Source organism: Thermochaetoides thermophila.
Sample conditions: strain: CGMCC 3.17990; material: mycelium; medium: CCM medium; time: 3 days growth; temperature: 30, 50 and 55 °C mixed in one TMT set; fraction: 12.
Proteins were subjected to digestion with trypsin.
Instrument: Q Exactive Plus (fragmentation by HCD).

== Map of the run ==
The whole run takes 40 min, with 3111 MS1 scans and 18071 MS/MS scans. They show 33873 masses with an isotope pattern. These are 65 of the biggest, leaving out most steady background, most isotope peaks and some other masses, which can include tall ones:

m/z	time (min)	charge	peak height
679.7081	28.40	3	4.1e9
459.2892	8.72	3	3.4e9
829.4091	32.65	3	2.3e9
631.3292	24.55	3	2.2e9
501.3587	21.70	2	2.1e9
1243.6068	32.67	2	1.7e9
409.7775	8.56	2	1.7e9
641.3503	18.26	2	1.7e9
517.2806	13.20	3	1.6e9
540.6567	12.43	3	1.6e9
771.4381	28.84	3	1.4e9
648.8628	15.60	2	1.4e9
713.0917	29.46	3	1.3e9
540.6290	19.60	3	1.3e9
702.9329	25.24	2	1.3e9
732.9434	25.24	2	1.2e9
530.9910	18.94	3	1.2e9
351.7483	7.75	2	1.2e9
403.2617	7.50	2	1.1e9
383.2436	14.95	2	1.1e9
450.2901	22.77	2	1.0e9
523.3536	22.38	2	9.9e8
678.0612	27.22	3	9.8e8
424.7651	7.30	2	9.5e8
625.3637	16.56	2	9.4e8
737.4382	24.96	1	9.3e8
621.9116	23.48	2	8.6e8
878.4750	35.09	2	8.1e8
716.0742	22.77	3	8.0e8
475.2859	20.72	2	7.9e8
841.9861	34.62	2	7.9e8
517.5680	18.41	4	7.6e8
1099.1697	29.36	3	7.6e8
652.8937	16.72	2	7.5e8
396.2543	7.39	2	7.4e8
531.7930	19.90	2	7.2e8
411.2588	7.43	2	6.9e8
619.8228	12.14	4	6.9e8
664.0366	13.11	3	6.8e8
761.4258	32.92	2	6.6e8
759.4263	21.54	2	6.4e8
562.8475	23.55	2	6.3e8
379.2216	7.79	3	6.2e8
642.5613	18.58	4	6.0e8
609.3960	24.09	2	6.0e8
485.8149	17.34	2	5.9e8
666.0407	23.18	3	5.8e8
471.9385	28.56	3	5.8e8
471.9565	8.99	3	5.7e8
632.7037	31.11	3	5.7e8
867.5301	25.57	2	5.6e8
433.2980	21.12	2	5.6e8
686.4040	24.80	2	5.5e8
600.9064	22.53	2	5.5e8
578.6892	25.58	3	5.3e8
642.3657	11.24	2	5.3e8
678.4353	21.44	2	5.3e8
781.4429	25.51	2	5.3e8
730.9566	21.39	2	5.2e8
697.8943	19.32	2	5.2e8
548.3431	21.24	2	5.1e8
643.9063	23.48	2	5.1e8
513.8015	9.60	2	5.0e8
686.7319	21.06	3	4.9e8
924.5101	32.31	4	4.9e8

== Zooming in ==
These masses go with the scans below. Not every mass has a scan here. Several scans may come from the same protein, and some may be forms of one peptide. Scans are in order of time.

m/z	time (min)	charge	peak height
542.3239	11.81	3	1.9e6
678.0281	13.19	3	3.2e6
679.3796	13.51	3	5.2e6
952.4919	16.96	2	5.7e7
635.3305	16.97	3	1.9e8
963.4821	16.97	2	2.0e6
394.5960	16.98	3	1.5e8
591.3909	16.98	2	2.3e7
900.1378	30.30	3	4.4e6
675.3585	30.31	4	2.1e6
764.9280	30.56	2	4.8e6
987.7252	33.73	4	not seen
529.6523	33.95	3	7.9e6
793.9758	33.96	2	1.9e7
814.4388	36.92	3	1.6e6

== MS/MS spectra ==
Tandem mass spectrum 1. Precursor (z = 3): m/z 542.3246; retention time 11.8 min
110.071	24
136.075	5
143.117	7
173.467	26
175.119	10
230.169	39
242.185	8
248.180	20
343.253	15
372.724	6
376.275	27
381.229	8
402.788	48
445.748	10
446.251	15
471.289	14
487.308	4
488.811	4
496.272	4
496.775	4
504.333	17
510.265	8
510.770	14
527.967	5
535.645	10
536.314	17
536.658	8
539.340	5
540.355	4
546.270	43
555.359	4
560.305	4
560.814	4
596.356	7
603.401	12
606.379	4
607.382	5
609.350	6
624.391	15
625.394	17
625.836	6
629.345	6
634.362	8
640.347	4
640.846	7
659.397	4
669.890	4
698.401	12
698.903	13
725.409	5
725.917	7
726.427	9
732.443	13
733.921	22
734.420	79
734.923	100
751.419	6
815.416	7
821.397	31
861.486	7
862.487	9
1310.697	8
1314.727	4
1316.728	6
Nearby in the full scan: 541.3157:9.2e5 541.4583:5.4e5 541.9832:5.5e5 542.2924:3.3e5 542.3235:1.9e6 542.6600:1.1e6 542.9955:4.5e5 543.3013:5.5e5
Proposed peptides:
#1 [+229.1629]-GFSQGDAK[+229.1629]K[+229.1629]: 98%
From: Cytochrome c (CTHT_0002850, G0RZG2, Chaetomium thermophilum)
Fragment matches:
230.169  cleaved tag
376.275  y1
402.788  y3^2
488.811  y5^2
596.356  y7^2
669.890  y8^2
821.397  b6

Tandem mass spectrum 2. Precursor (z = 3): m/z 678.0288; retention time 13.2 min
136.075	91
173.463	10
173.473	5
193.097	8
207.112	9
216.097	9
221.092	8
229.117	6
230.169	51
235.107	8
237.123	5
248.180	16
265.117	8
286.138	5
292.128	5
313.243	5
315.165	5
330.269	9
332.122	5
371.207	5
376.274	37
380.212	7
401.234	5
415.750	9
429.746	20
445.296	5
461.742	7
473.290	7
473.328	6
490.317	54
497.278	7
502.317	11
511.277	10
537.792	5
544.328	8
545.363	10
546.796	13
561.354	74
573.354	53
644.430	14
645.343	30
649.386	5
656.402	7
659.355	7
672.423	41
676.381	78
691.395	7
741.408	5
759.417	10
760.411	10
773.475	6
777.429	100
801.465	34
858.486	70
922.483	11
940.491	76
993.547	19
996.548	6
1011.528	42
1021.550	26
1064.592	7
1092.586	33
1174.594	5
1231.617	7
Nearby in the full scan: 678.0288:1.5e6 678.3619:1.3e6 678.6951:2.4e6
Proposed peptides:
#1 K[+229.1629]SGAVEGYAYTDANK[+229.1629]: 55%
#2 [+229.1629]-KSGAVEGYAYTDANK[+229.1629]: 45%
Localization is not certain.
From: Cytochrome c (CTHT_0002850, G0RZG2, Chaetomium thermophilum)
Fragment matches (top candidate):
136.075  Imm-Y
193.097  GY-CO internal
207.112  YA-CO internal
216.097  SGA internal
221.092  GY internal
229.117  VE internal
230.169  cleaved tag
235.107  YA internal
237.123  YT-CO internal
265.117  YT internal
286.138  VEG internal
292.128  GYA internal
315.165  SGAV internal
330.269  a1
376.274  y1
380.212  y5-H2O^2
401.234  b6^2
429.746  b7^2
445.296  b2
461.742  y6-H2O^2
473.290  y2-NH3
490.317  y2
502.317  b3
511.277  b8^2
537.792  b9-H2O^2
544.328  y3-NH3
545.363  a4
546.796  b9^2
561.354  y3
573.354  b4
644.430  a5
659.355  y4-NH3
672.423  b5
676.381  y4
759.417  y5-H2O
773.475  a6
777.429  y5
801.465  b6
858.486  b7
922.483  y6-H2O
940.491  y6
1011.528  y7
1021.550  b8
1064.592  a9
1092.586  b9
1174.594  y8
1231.617  y9

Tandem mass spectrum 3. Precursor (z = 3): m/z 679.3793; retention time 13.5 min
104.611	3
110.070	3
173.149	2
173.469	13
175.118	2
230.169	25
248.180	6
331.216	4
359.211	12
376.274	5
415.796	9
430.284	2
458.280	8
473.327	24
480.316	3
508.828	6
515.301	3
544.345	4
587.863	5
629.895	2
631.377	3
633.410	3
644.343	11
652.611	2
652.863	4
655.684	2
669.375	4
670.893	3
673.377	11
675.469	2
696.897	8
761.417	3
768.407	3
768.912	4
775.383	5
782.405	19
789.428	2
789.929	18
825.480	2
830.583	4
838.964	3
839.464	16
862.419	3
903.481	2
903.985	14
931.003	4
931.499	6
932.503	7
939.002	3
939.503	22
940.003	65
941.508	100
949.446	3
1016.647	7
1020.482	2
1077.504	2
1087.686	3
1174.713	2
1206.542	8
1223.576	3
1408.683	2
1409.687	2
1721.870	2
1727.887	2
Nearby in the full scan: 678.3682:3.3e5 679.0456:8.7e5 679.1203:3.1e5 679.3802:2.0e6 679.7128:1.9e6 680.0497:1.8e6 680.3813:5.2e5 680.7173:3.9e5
Proposed peptides:
#1 [+229.1629]-EVGEMSSAGEK[+229.1629]PK[+229.1629]: 99%
From: UBX domain-containing protein 2 (CTHT_0013080, G0S1C2, Chaetomium thermophilum)
Fragment matches:
230.169  cleaved tag
331.216  a1
359.211  b1
376.274  y1
415.796  y3^2
430.284  a2
458.280  b2
473.327  y2
480.316  y4^2
508.828  y5^2
515.301  b3
544.345  y6^2
587.863  y7^2
631.377  y8^2
644.343  b4
673.377  prec-H2O^3
696.897  y9^2
761.417  y10^2
775.383  b5
782.405  b11^2
789.929  y11^2
830.583  y3
839.464  y12^2
862.419  b6
949.446  b7
1016.647  y5
1020.482  b8
1077.504  b9
1087.686  y6
1174.713  y7
1206.542  b10

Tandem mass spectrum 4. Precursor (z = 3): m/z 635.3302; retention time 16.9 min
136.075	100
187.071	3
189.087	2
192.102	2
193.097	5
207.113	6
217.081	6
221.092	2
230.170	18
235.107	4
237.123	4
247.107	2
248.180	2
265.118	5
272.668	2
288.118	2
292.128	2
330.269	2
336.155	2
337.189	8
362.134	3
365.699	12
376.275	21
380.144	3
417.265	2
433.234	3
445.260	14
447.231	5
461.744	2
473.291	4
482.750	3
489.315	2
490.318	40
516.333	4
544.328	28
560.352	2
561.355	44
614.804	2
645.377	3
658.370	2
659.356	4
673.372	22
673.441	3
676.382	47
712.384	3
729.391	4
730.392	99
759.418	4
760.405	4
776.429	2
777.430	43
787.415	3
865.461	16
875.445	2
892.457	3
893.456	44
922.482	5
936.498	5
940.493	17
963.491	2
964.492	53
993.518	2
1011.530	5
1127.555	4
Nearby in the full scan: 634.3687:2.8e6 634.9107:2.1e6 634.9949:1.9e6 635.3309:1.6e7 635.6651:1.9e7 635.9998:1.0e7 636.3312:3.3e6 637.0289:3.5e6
Proposed peptides:
#1 [+229.1629]-SGAVEGYAYTDANK[+229.1629]: 99%
From: Cytochrome c (CTHT_0002850, G0RZG2, Chaetomium thermophilum)
Fragment matches:
136.075  Imm-Y
187.071  EG internal
189.087  TD-CO internal
193.097  GY-CO internal
207.113  YA-CO internal
217.081  TD internal
221.092  GY internal
230.170  cleaved tag
235.107  YA internal
237.123  YT-CO internal
247.107  YT-H2O internal
265.118  YT internal
272.668  y3-NH3^2
288.118  TDA internal
292.128  GYA internal
336.155  AYT internal
362.134  YTD-H2O internal
376.275  y1
380.144  YTD internal
417.265  a3
445.260  b3
461.744  y6-H2O^2
473.291  y2-NH3
490.318  y2
516.333  a4
544.328  b4
561.355  y3
645.377  a5
658.370  y4-H2O
659.356  y4-NH3
673.372  b5
676.382  y4
712.384  b6-H2O
730.392  b6
759.418  y5-H2O
760.405  y5-NH3
777.430  y5
865.461  a7
875.445  b7-H2O
893.456  b7
922.482  y6-H2O
936.498  a8
940.493  y6
964.492  b8
993.518  y7-H2O
1011.530  y7
1127.555  b9

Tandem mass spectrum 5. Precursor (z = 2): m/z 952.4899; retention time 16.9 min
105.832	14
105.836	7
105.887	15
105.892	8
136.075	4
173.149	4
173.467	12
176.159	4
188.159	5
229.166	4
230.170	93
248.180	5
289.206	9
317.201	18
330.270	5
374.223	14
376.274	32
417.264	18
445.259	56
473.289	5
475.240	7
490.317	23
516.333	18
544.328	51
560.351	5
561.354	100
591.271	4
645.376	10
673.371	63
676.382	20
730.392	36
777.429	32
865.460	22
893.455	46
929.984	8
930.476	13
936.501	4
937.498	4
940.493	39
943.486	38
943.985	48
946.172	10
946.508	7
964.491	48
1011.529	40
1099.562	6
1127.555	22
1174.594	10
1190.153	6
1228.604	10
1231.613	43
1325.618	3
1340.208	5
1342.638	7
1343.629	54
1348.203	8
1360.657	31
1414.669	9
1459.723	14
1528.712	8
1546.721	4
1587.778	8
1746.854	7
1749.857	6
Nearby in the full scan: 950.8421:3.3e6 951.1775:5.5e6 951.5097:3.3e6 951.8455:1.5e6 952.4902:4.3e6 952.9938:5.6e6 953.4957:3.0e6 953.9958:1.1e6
The same neutral mass as scan 4, in a different charge state and at about the same time. Shared peaks include that scan's b9, y1, y2, y3, y4, y5, y6 and y7.
Proposed peptides:
#1 [+229.1629]-SGAVEGYAYTDANK[+229.1629]: 99%
From: Cytochrome c (CTHT_0002850, G0RZG2, Chaetomium thermophilum)
Fragment matches:
136.075  Imm-Y
230.170  cleaved tag
289.206  a1
317.201  b1
374.223  b2
376.274  y1
417.264  a3
445.259  b3
473.289  y2-NH3
490.317  y2
516.333  a4
544.328  b4
561.354  y3
645.376  a5
673.371  b5
676.382  y4
730.392  b6
777.429  y5
865.460  a7
893.455  b7
936.501  a8
940.493  y6
943.486  prec-H2O^2
943.985  prec-NH3^2
964.491  b8
1011.529  y7
1099.562  a9
1127.555  b9
1174.594  y8
1228.604  b10
1231.613  y9
1325.618  b11-H2O
1342.638  y10-H2O
1343.629  b11
1360.657  y10
1414.669  b12
1459.723  y11
1528.712  b13
1587.778  y13

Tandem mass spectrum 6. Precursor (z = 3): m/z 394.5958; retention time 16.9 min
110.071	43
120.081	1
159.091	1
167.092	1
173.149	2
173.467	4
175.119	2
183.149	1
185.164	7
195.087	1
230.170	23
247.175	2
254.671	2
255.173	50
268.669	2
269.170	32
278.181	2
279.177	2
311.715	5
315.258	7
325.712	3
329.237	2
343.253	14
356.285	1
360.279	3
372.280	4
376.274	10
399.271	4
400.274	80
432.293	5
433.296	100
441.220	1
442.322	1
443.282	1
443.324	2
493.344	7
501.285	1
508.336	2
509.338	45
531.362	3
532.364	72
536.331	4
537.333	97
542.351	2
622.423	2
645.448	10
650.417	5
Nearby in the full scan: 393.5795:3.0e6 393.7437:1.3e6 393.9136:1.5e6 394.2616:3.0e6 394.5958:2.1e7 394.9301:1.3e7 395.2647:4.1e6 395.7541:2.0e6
Proposed peptides:
#1 [+229.1629]-LGHLVGK[+229.1629]: 99%
From: Putative nucleosome assembly protein (CTHT_0028090, G0S7G8, Chaetomium thermophilum)
Fragment matches:
110.071  Imm-H
167.092  GH-CO internal
195.087  GH internal
230.170  cleaved tag
269.170  b3^2
315.258  a1
325.712  b4^2
343.253  b1
372.280  a2
376.274  y1
400.274  b2
433.296  y2
509.338  a3
532.364  y3
537.333  b3
622.423  a4
645.448  y4
650.417  b4

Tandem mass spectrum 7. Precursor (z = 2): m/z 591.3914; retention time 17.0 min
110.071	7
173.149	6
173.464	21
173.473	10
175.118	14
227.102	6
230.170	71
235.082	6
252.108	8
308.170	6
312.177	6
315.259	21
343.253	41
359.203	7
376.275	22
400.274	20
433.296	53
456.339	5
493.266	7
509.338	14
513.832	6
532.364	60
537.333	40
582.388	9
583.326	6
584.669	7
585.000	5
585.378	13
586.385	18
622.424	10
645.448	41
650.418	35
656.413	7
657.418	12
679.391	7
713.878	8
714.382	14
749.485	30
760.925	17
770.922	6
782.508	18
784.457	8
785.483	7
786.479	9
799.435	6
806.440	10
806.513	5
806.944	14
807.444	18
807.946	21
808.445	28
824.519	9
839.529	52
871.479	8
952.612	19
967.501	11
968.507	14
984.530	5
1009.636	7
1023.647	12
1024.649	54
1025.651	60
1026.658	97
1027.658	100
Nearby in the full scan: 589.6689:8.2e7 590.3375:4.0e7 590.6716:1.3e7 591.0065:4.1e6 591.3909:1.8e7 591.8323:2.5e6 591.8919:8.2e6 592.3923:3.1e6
Same neutral mass as scan 6, in a different charge state and at about the same time. Recurring here: scan 6's b1, b2, b3, b4, y1, y2, y3 and y4.
Proposed peptides:
#1 [+229.1629]-LGHLVGK[+229.1629]: 99%
From: Putative nucleosome assembly protein (CTHT_0028090, G0S7G8, Chaetomium thermophilum)
Fragment matches:
110.071  Imm-H
230.170  cleaved tag
308.170  GHL internal
315.259  a1
343.253  b1
376.275  y1
400.274  b2
433.296  y2
509.338  a3
532.364  y3
537.333  b3
582.388  prec-H2O^2
622.424  a4
645.448  y4
650.418  b4
749.485  b5
782.508  y5
806.513  b6
839.529  y6

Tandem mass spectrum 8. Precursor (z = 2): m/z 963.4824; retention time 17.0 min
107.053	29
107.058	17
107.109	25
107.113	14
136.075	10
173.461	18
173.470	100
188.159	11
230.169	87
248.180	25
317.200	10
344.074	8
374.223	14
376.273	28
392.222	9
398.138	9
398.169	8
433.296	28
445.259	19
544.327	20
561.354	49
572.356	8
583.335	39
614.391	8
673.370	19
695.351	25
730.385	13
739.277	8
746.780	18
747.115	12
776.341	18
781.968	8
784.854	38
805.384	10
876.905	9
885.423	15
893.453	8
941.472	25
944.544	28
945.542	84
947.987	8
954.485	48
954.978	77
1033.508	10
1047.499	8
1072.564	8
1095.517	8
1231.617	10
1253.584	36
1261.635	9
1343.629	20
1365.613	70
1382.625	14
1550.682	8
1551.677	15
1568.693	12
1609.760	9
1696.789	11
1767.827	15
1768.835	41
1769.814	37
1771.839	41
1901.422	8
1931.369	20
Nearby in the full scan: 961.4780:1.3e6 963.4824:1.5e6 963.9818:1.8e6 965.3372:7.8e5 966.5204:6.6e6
Against scan 4, the neutral mass is about 21.98 Da heavier. Recurring here: scan 4's b3, b4, b5, b6, b7, y1 and y3. Shifted by that mass: scan 4's y7 to 1033.508.
Proposed peptides:
#1 [+229.1629]-SGAVEGYAYTDANK[+229.1629] plus a sodium ion in place of a proton (+21.982 Da), site not determined: 90%
From: Cytochrome c (CTHT_0002850, G0RZG2, Chaetomium thermophilum)
Fragment matches:
136.075  Imm-Y
230.169  cleaved tag
317.200  b1
374.223  b2
376.273  y1
398.169  YAY internal
445.259  b3
544.327  b4
561.354  y3
673.370  b5
730.385  b6
805.384  y13^2
893.453  b7
954.485  prec-H2O^2
954.978  prec-NH3^2
1033.508  y7
1253.584  y9
1365.613  b11
1382.625  y10
1550.682  b13
1609.760  y13

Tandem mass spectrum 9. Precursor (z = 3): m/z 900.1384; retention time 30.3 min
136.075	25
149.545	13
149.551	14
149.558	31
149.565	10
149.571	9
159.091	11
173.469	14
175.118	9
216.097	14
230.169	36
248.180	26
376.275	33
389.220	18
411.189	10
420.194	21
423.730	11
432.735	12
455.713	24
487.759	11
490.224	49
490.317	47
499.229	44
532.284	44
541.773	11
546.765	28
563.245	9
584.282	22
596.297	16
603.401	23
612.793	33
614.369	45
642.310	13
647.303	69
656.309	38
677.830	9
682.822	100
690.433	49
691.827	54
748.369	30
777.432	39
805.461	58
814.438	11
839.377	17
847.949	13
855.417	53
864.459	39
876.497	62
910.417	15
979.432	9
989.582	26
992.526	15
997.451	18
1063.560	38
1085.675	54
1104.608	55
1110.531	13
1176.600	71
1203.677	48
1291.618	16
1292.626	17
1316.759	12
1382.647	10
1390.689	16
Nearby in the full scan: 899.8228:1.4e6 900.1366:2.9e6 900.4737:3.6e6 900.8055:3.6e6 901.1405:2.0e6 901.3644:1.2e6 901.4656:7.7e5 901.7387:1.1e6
Proposed peptides:
#1 [+229.1629]-DNHQDASIGGSAIVDLADSLNK[+229.1629]: 99%
From: RNA polymerase II subunit A C-terminal domain phosphatase SSU72 (CTHT_0060370, G0SF07, Chaetomium thermophilum)
Fragment matches:
216.097  GSA internal
230.169  cleaved tag
376.275  y1
411.189  b5-H2O^2
420.194  b5^2
455.713  b6^2
490.224  b7-H2O^2
490.317  y2
499.229  b7^2
546.765  b8-H2O^2
584.282  b9^2
596.297  b3
603.401  y3
612.793  b10^2
647.303  b11-H2O^2
656.309  b11^2
682.822  b12-H2O^2
690.433  y4
691.827  b12^2
748.369  b13^2
805.461  y5
839.377  b5
855.417  b15^2
876.497  y6
910.417  b6
979.432  b7-H2O
989.582  y7
997.451  b7
1104.608  y8
1110.531  b8
1203.677  y9
1316.759  y10
1382.647  b12

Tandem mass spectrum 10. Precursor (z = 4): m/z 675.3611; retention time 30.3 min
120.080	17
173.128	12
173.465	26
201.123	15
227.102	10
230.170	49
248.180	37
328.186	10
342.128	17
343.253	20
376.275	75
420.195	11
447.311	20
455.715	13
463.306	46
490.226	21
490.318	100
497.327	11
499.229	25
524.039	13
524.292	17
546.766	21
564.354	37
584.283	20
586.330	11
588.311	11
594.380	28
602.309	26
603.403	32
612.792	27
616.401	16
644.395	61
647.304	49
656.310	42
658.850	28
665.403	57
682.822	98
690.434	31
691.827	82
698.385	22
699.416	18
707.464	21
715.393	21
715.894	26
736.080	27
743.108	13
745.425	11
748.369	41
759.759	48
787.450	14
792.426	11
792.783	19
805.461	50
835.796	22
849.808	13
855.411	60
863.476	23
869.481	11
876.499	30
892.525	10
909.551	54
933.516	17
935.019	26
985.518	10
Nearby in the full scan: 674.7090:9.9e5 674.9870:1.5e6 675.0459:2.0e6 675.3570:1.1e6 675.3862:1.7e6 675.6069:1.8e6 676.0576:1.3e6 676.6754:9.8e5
The same neutral mass as scan 9, in a different charge state and at about the same time. The peaks in common include that scan's b13^2, b15^2, y1, y2, y3, y4, y5 and y6.
Proposed peptides:
#1 [+229.1629]-DNHQDASIGGSAIVDLADSLNK[+229.1629]: 90%
From: RNA polymerase II subunit A C-terminal domain phosphatase SSU72 (CTHT_0060370, G0SF07, Chaetomium thermophilum)
Fragment matches:
173.128  SI-CO internal
201.123  SI internal
230.170  cleaved tag
328.186  IVD internal
376.275  y1
420.195  b5^2
455.715  b6^2
490.226  b7-H2O^2
490.318  y2
499.229  b7^2
546.766  b8-H2O^2
584.283  b9^2
603.403  y3
612.792  b10^2
647.304  b11-H2O^2
656.310  b11^2
682.822  b12-H2O^2
690.434  y4
691.827  b12^2
748.369  b13^2
787.450  y5-H2O
805.461  y5
855.411  b15^2
876.499  y6

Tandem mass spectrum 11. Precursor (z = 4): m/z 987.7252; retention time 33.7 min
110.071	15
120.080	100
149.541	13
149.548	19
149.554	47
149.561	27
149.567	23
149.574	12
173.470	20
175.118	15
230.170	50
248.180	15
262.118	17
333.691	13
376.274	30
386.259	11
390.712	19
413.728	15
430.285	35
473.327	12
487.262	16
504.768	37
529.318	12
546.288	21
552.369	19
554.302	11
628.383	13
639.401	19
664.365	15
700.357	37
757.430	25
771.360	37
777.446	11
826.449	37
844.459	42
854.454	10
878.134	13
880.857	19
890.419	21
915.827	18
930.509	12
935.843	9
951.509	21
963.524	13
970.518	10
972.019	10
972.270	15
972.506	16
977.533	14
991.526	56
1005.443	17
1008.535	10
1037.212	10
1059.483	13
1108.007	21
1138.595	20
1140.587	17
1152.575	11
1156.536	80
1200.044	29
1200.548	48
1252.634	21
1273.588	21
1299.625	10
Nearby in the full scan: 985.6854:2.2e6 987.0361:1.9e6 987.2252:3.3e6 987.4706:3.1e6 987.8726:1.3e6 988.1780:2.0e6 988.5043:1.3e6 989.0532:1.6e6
Proposed peptides:
#1 [+229.1629]-TVPTESFFNFFSPPK[+229.1629]PPTDDDDDAASDIEER isolated at M+3: 99%
From: Putative nucleosome assembly protein (CTHT_0028090, G0S7G8, Chaetomium thermophilum)
Fragment matches:
120.080  Imm-F
175.118  y1
230.170  cleaved tag
262.118  FN internal
430.285  b2
546.288  y4
552.369  PPK[+229.1629] internal
628.383  b4
639.401  SPPK[+229.1629] internal
757.430  b5
771.360  y19^3
826.449  b6-H2O
844.459  b6
880.857  y16^2
890.419  y8
991.526  b7
1005.443  y9
1059.483  y17^2
1108.007  y18^2
1138.595  b8
1156.536  y19^2
1200.044  y20^2
1200.548  y20^2 M+1
1252.634  b9
1273.588  y21^2

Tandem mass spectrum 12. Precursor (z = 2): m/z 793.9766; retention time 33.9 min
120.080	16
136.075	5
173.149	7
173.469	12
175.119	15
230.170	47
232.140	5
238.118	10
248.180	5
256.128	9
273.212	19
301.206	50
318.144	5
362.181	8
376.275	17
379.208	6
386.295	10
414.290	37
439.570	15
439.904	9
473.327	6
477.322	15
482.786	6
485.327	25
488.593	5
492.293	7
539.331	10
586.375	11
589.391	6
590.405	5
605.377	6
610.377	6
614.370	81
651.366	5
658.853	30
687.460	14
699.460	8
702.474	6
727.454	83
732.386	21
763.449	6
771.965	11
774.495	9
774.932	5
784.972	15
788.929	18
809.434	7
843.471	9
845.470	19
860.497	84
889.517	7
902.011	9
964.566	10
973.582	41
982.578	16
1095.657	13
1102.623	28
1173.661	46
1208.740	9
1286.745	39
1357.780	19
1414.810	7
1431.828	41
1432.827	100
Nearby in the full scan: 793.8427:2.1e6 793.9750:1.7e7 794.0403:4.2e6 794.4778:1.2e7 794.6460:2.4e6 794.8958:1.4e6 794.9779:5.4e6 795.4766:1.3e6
Proposed peptides:
#1 [+229.1629]-ALAELPGTLLFGR: 99%
From: RRM domain-containing protein (CTHT_0055330, G0SBZ4, Chaetomium thermophilum)
Fragment matches:
120.080  Imm-F
175.119  y1
230.170  cleaved tag
232.140  y2
238.118  PGT-H2O internal
256.128  PGT internal
273.212  a1
301.206  b1
362.181  y3-NH3
379.208  y3
386.295  a2
414.290  b2
485.327  b3
492.293  y4
586.375  a4
605.377  y5
614.370  b4
699.460  a5
727.454  b5
763.449  y7
784.972  prec-H2O^2
843.471  y8-NH3
860.497  y8
964.566  b8-H2O
973.582  y9
982.578  b8
1095.657  b9
1102.623  y10
1173.661  y11
1208.740  b10
1286.745  y12

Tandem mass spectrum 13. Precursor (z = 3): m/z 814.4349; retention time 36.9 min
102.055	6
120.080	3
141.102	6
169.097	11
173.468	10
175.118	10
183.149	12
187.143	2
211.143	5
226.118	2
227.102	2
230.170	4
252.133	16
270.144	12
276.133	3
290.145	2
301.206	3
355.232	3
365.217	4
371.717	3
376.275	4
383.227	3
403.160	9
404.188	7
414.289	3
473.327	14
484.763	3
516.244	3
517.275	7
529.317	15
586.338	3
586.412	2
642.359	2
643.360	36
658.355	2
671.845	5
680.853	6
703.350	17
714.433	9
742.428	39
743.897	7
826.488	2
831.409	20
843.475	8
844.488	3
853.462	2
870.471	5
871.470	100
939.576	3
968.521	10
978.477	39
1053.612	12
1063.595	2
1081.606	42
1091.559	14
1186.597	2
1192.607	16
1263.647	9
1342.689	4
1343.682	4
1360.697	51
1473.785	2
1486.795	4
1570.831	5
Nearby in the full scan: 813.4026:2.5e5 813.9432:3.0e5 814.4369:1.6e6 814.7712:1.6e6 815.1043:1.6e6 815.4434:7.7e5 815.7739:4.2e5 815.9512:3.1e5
Proposed peptides:
#1 [+229.1629]-ALDGGVEPLPATLFQWLNDR: 99%
From: Nucleoporin NUP85 (NUP85, G0SDQ4, Chaetomium thermophilum)
Fragment matches:
102.055  Imm-E
120.080  Imm-F
141.102  PA-CO internal
169.097  PA internal
175.118  y1
183.149  PL-CO internal
211.143  PL internal
227.102  EP internal
230.170  cleaved tag
252.133  PAT-H2O internal
270.144  PAT internal
276.133  FQ internal
290.145  y2
301.206  b1
383.227  LPAT internal
404.188  y3
414.289  b2
517.275  y4
529.317  b3
586.338  b4
643.360  b5
658.355  PATLFQ internal
671.845  y11-H2O^2
680.853  y11^2
703.350  y5
714.433  a6
742.428  b6
831.409  y6
843.475  a7
853.462  b7-H2O
871.470  b7
968.521  b8
978.477  y7
1053.612  a9
1063.595  b9-H2O
1081.606  b9
1091.559  y8
1192.607  y9
1263.647  y10
1342.689  y11-H2O
1343.682  y11-NH3
1360.697  y11
1473.785  y12
1570.831  y13

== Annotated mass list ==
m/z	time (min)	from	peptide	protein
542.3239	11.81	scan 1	[+229.1629]-GFSQGDAK[+229.1629]K[+229.1629]	Cytochrome c (G0RZG2)
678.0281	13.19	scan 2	K[+229.1629]SGAVEGYAYTDANK[+229.1629] (site uncertain)	Cytochrome c (G0RZG2)
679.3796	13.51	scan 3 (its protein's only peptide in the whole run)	[+229.1629]-EVGEMSSAGEK[+229.1629]PK[+229.1629]	UBX domain-containing protein 2 (G0S1C2) (rests on one peptide)
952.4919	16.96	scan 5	[+229.1629]-SGAVEGYAYTDANK[+229.1629]	Cytochrome c (G0RZG2)
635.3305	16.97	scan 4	[+229.1629]-SGAVEGYAYTDANK[+229.1629]	Cytochrome c (G0RZG2)
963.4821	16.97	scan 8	[+229.1629]-SGAVEGYAYTDANK[+229.1629] and a sodium ion in place of a proton (+21.982 Da), position not fixed by the fragments	Cytochrome c (G0RZG2)
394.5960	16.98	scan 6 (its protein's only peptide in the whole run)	[+229.1629]-LGHLVGK[+229.1629]	Putative nucleosome assembly protein (G0S7G8) (rests on one peptide)
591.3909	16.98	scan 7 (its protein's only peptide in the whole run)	[+229.1629]-LGHLVGK[+229.1629]	Putative nucleosome assembly protein (G0S7G8) (rests on one peptide)
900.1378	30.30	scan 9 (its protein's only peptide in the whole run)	[+229.1629]-DNHQDASIGGSAIVDLADSLNK[+229.1629]	RNA polymerase II subunit A C-terminal domain phosphatase SSU72 (G0SF07) (rests on one peptide)
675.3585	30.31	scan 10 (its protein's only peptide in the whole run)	[+229.1629]-DNHQDASIGGSAIVDLADSLNK[+229.1629]	RNA polymerase II subunit A C-terminal domain phosphatase SSU72 (G0SF07) (rests on one peptide)
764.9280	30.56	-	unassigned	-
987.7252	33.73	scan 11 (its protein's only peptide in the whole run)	[+229.1629]-TVPTESFFNFFSPPK[+229.1629]PPTDDDDDAASDIEER isolated at M+3	Putative nucleosome assembly protein (G0S7G8) (rests on one peptide)
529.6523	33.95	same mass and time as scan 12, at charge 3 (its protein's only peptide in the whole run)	[+229.1629]-ALAELPGTLLFGR	RRM domain-containing protein (G0SBZ4) (rests on one peptide)
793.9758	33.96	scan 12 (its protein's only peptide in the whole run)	[+229.1629]-ALAELPGTLLFGR	RRM domain-containing protein (G0SBZ4) (rests on one peptide)
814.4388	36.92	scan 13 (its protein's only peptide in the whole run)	[+229.1629]-ALDGGVEPLPATLFQWLNDR	NUP85 (rests on one peptide)

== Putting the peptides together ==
- Scans 1, 2, 4, 5 and 8: 3 peptides of Cytochrome c (CTHT_0002850, G0RZG2, Chaetomium thermophilum). These scans cover residues 2-10 and 44-58 of its 108 residues.
- Scans 6, 7 and 11: 2 peptides of Putative nucleosome assembly protein (CTHT_0028090, G0S7G8, Chaetomium thermophilum). These scans cover residues 68-74 and 296-326 of its 408 residues.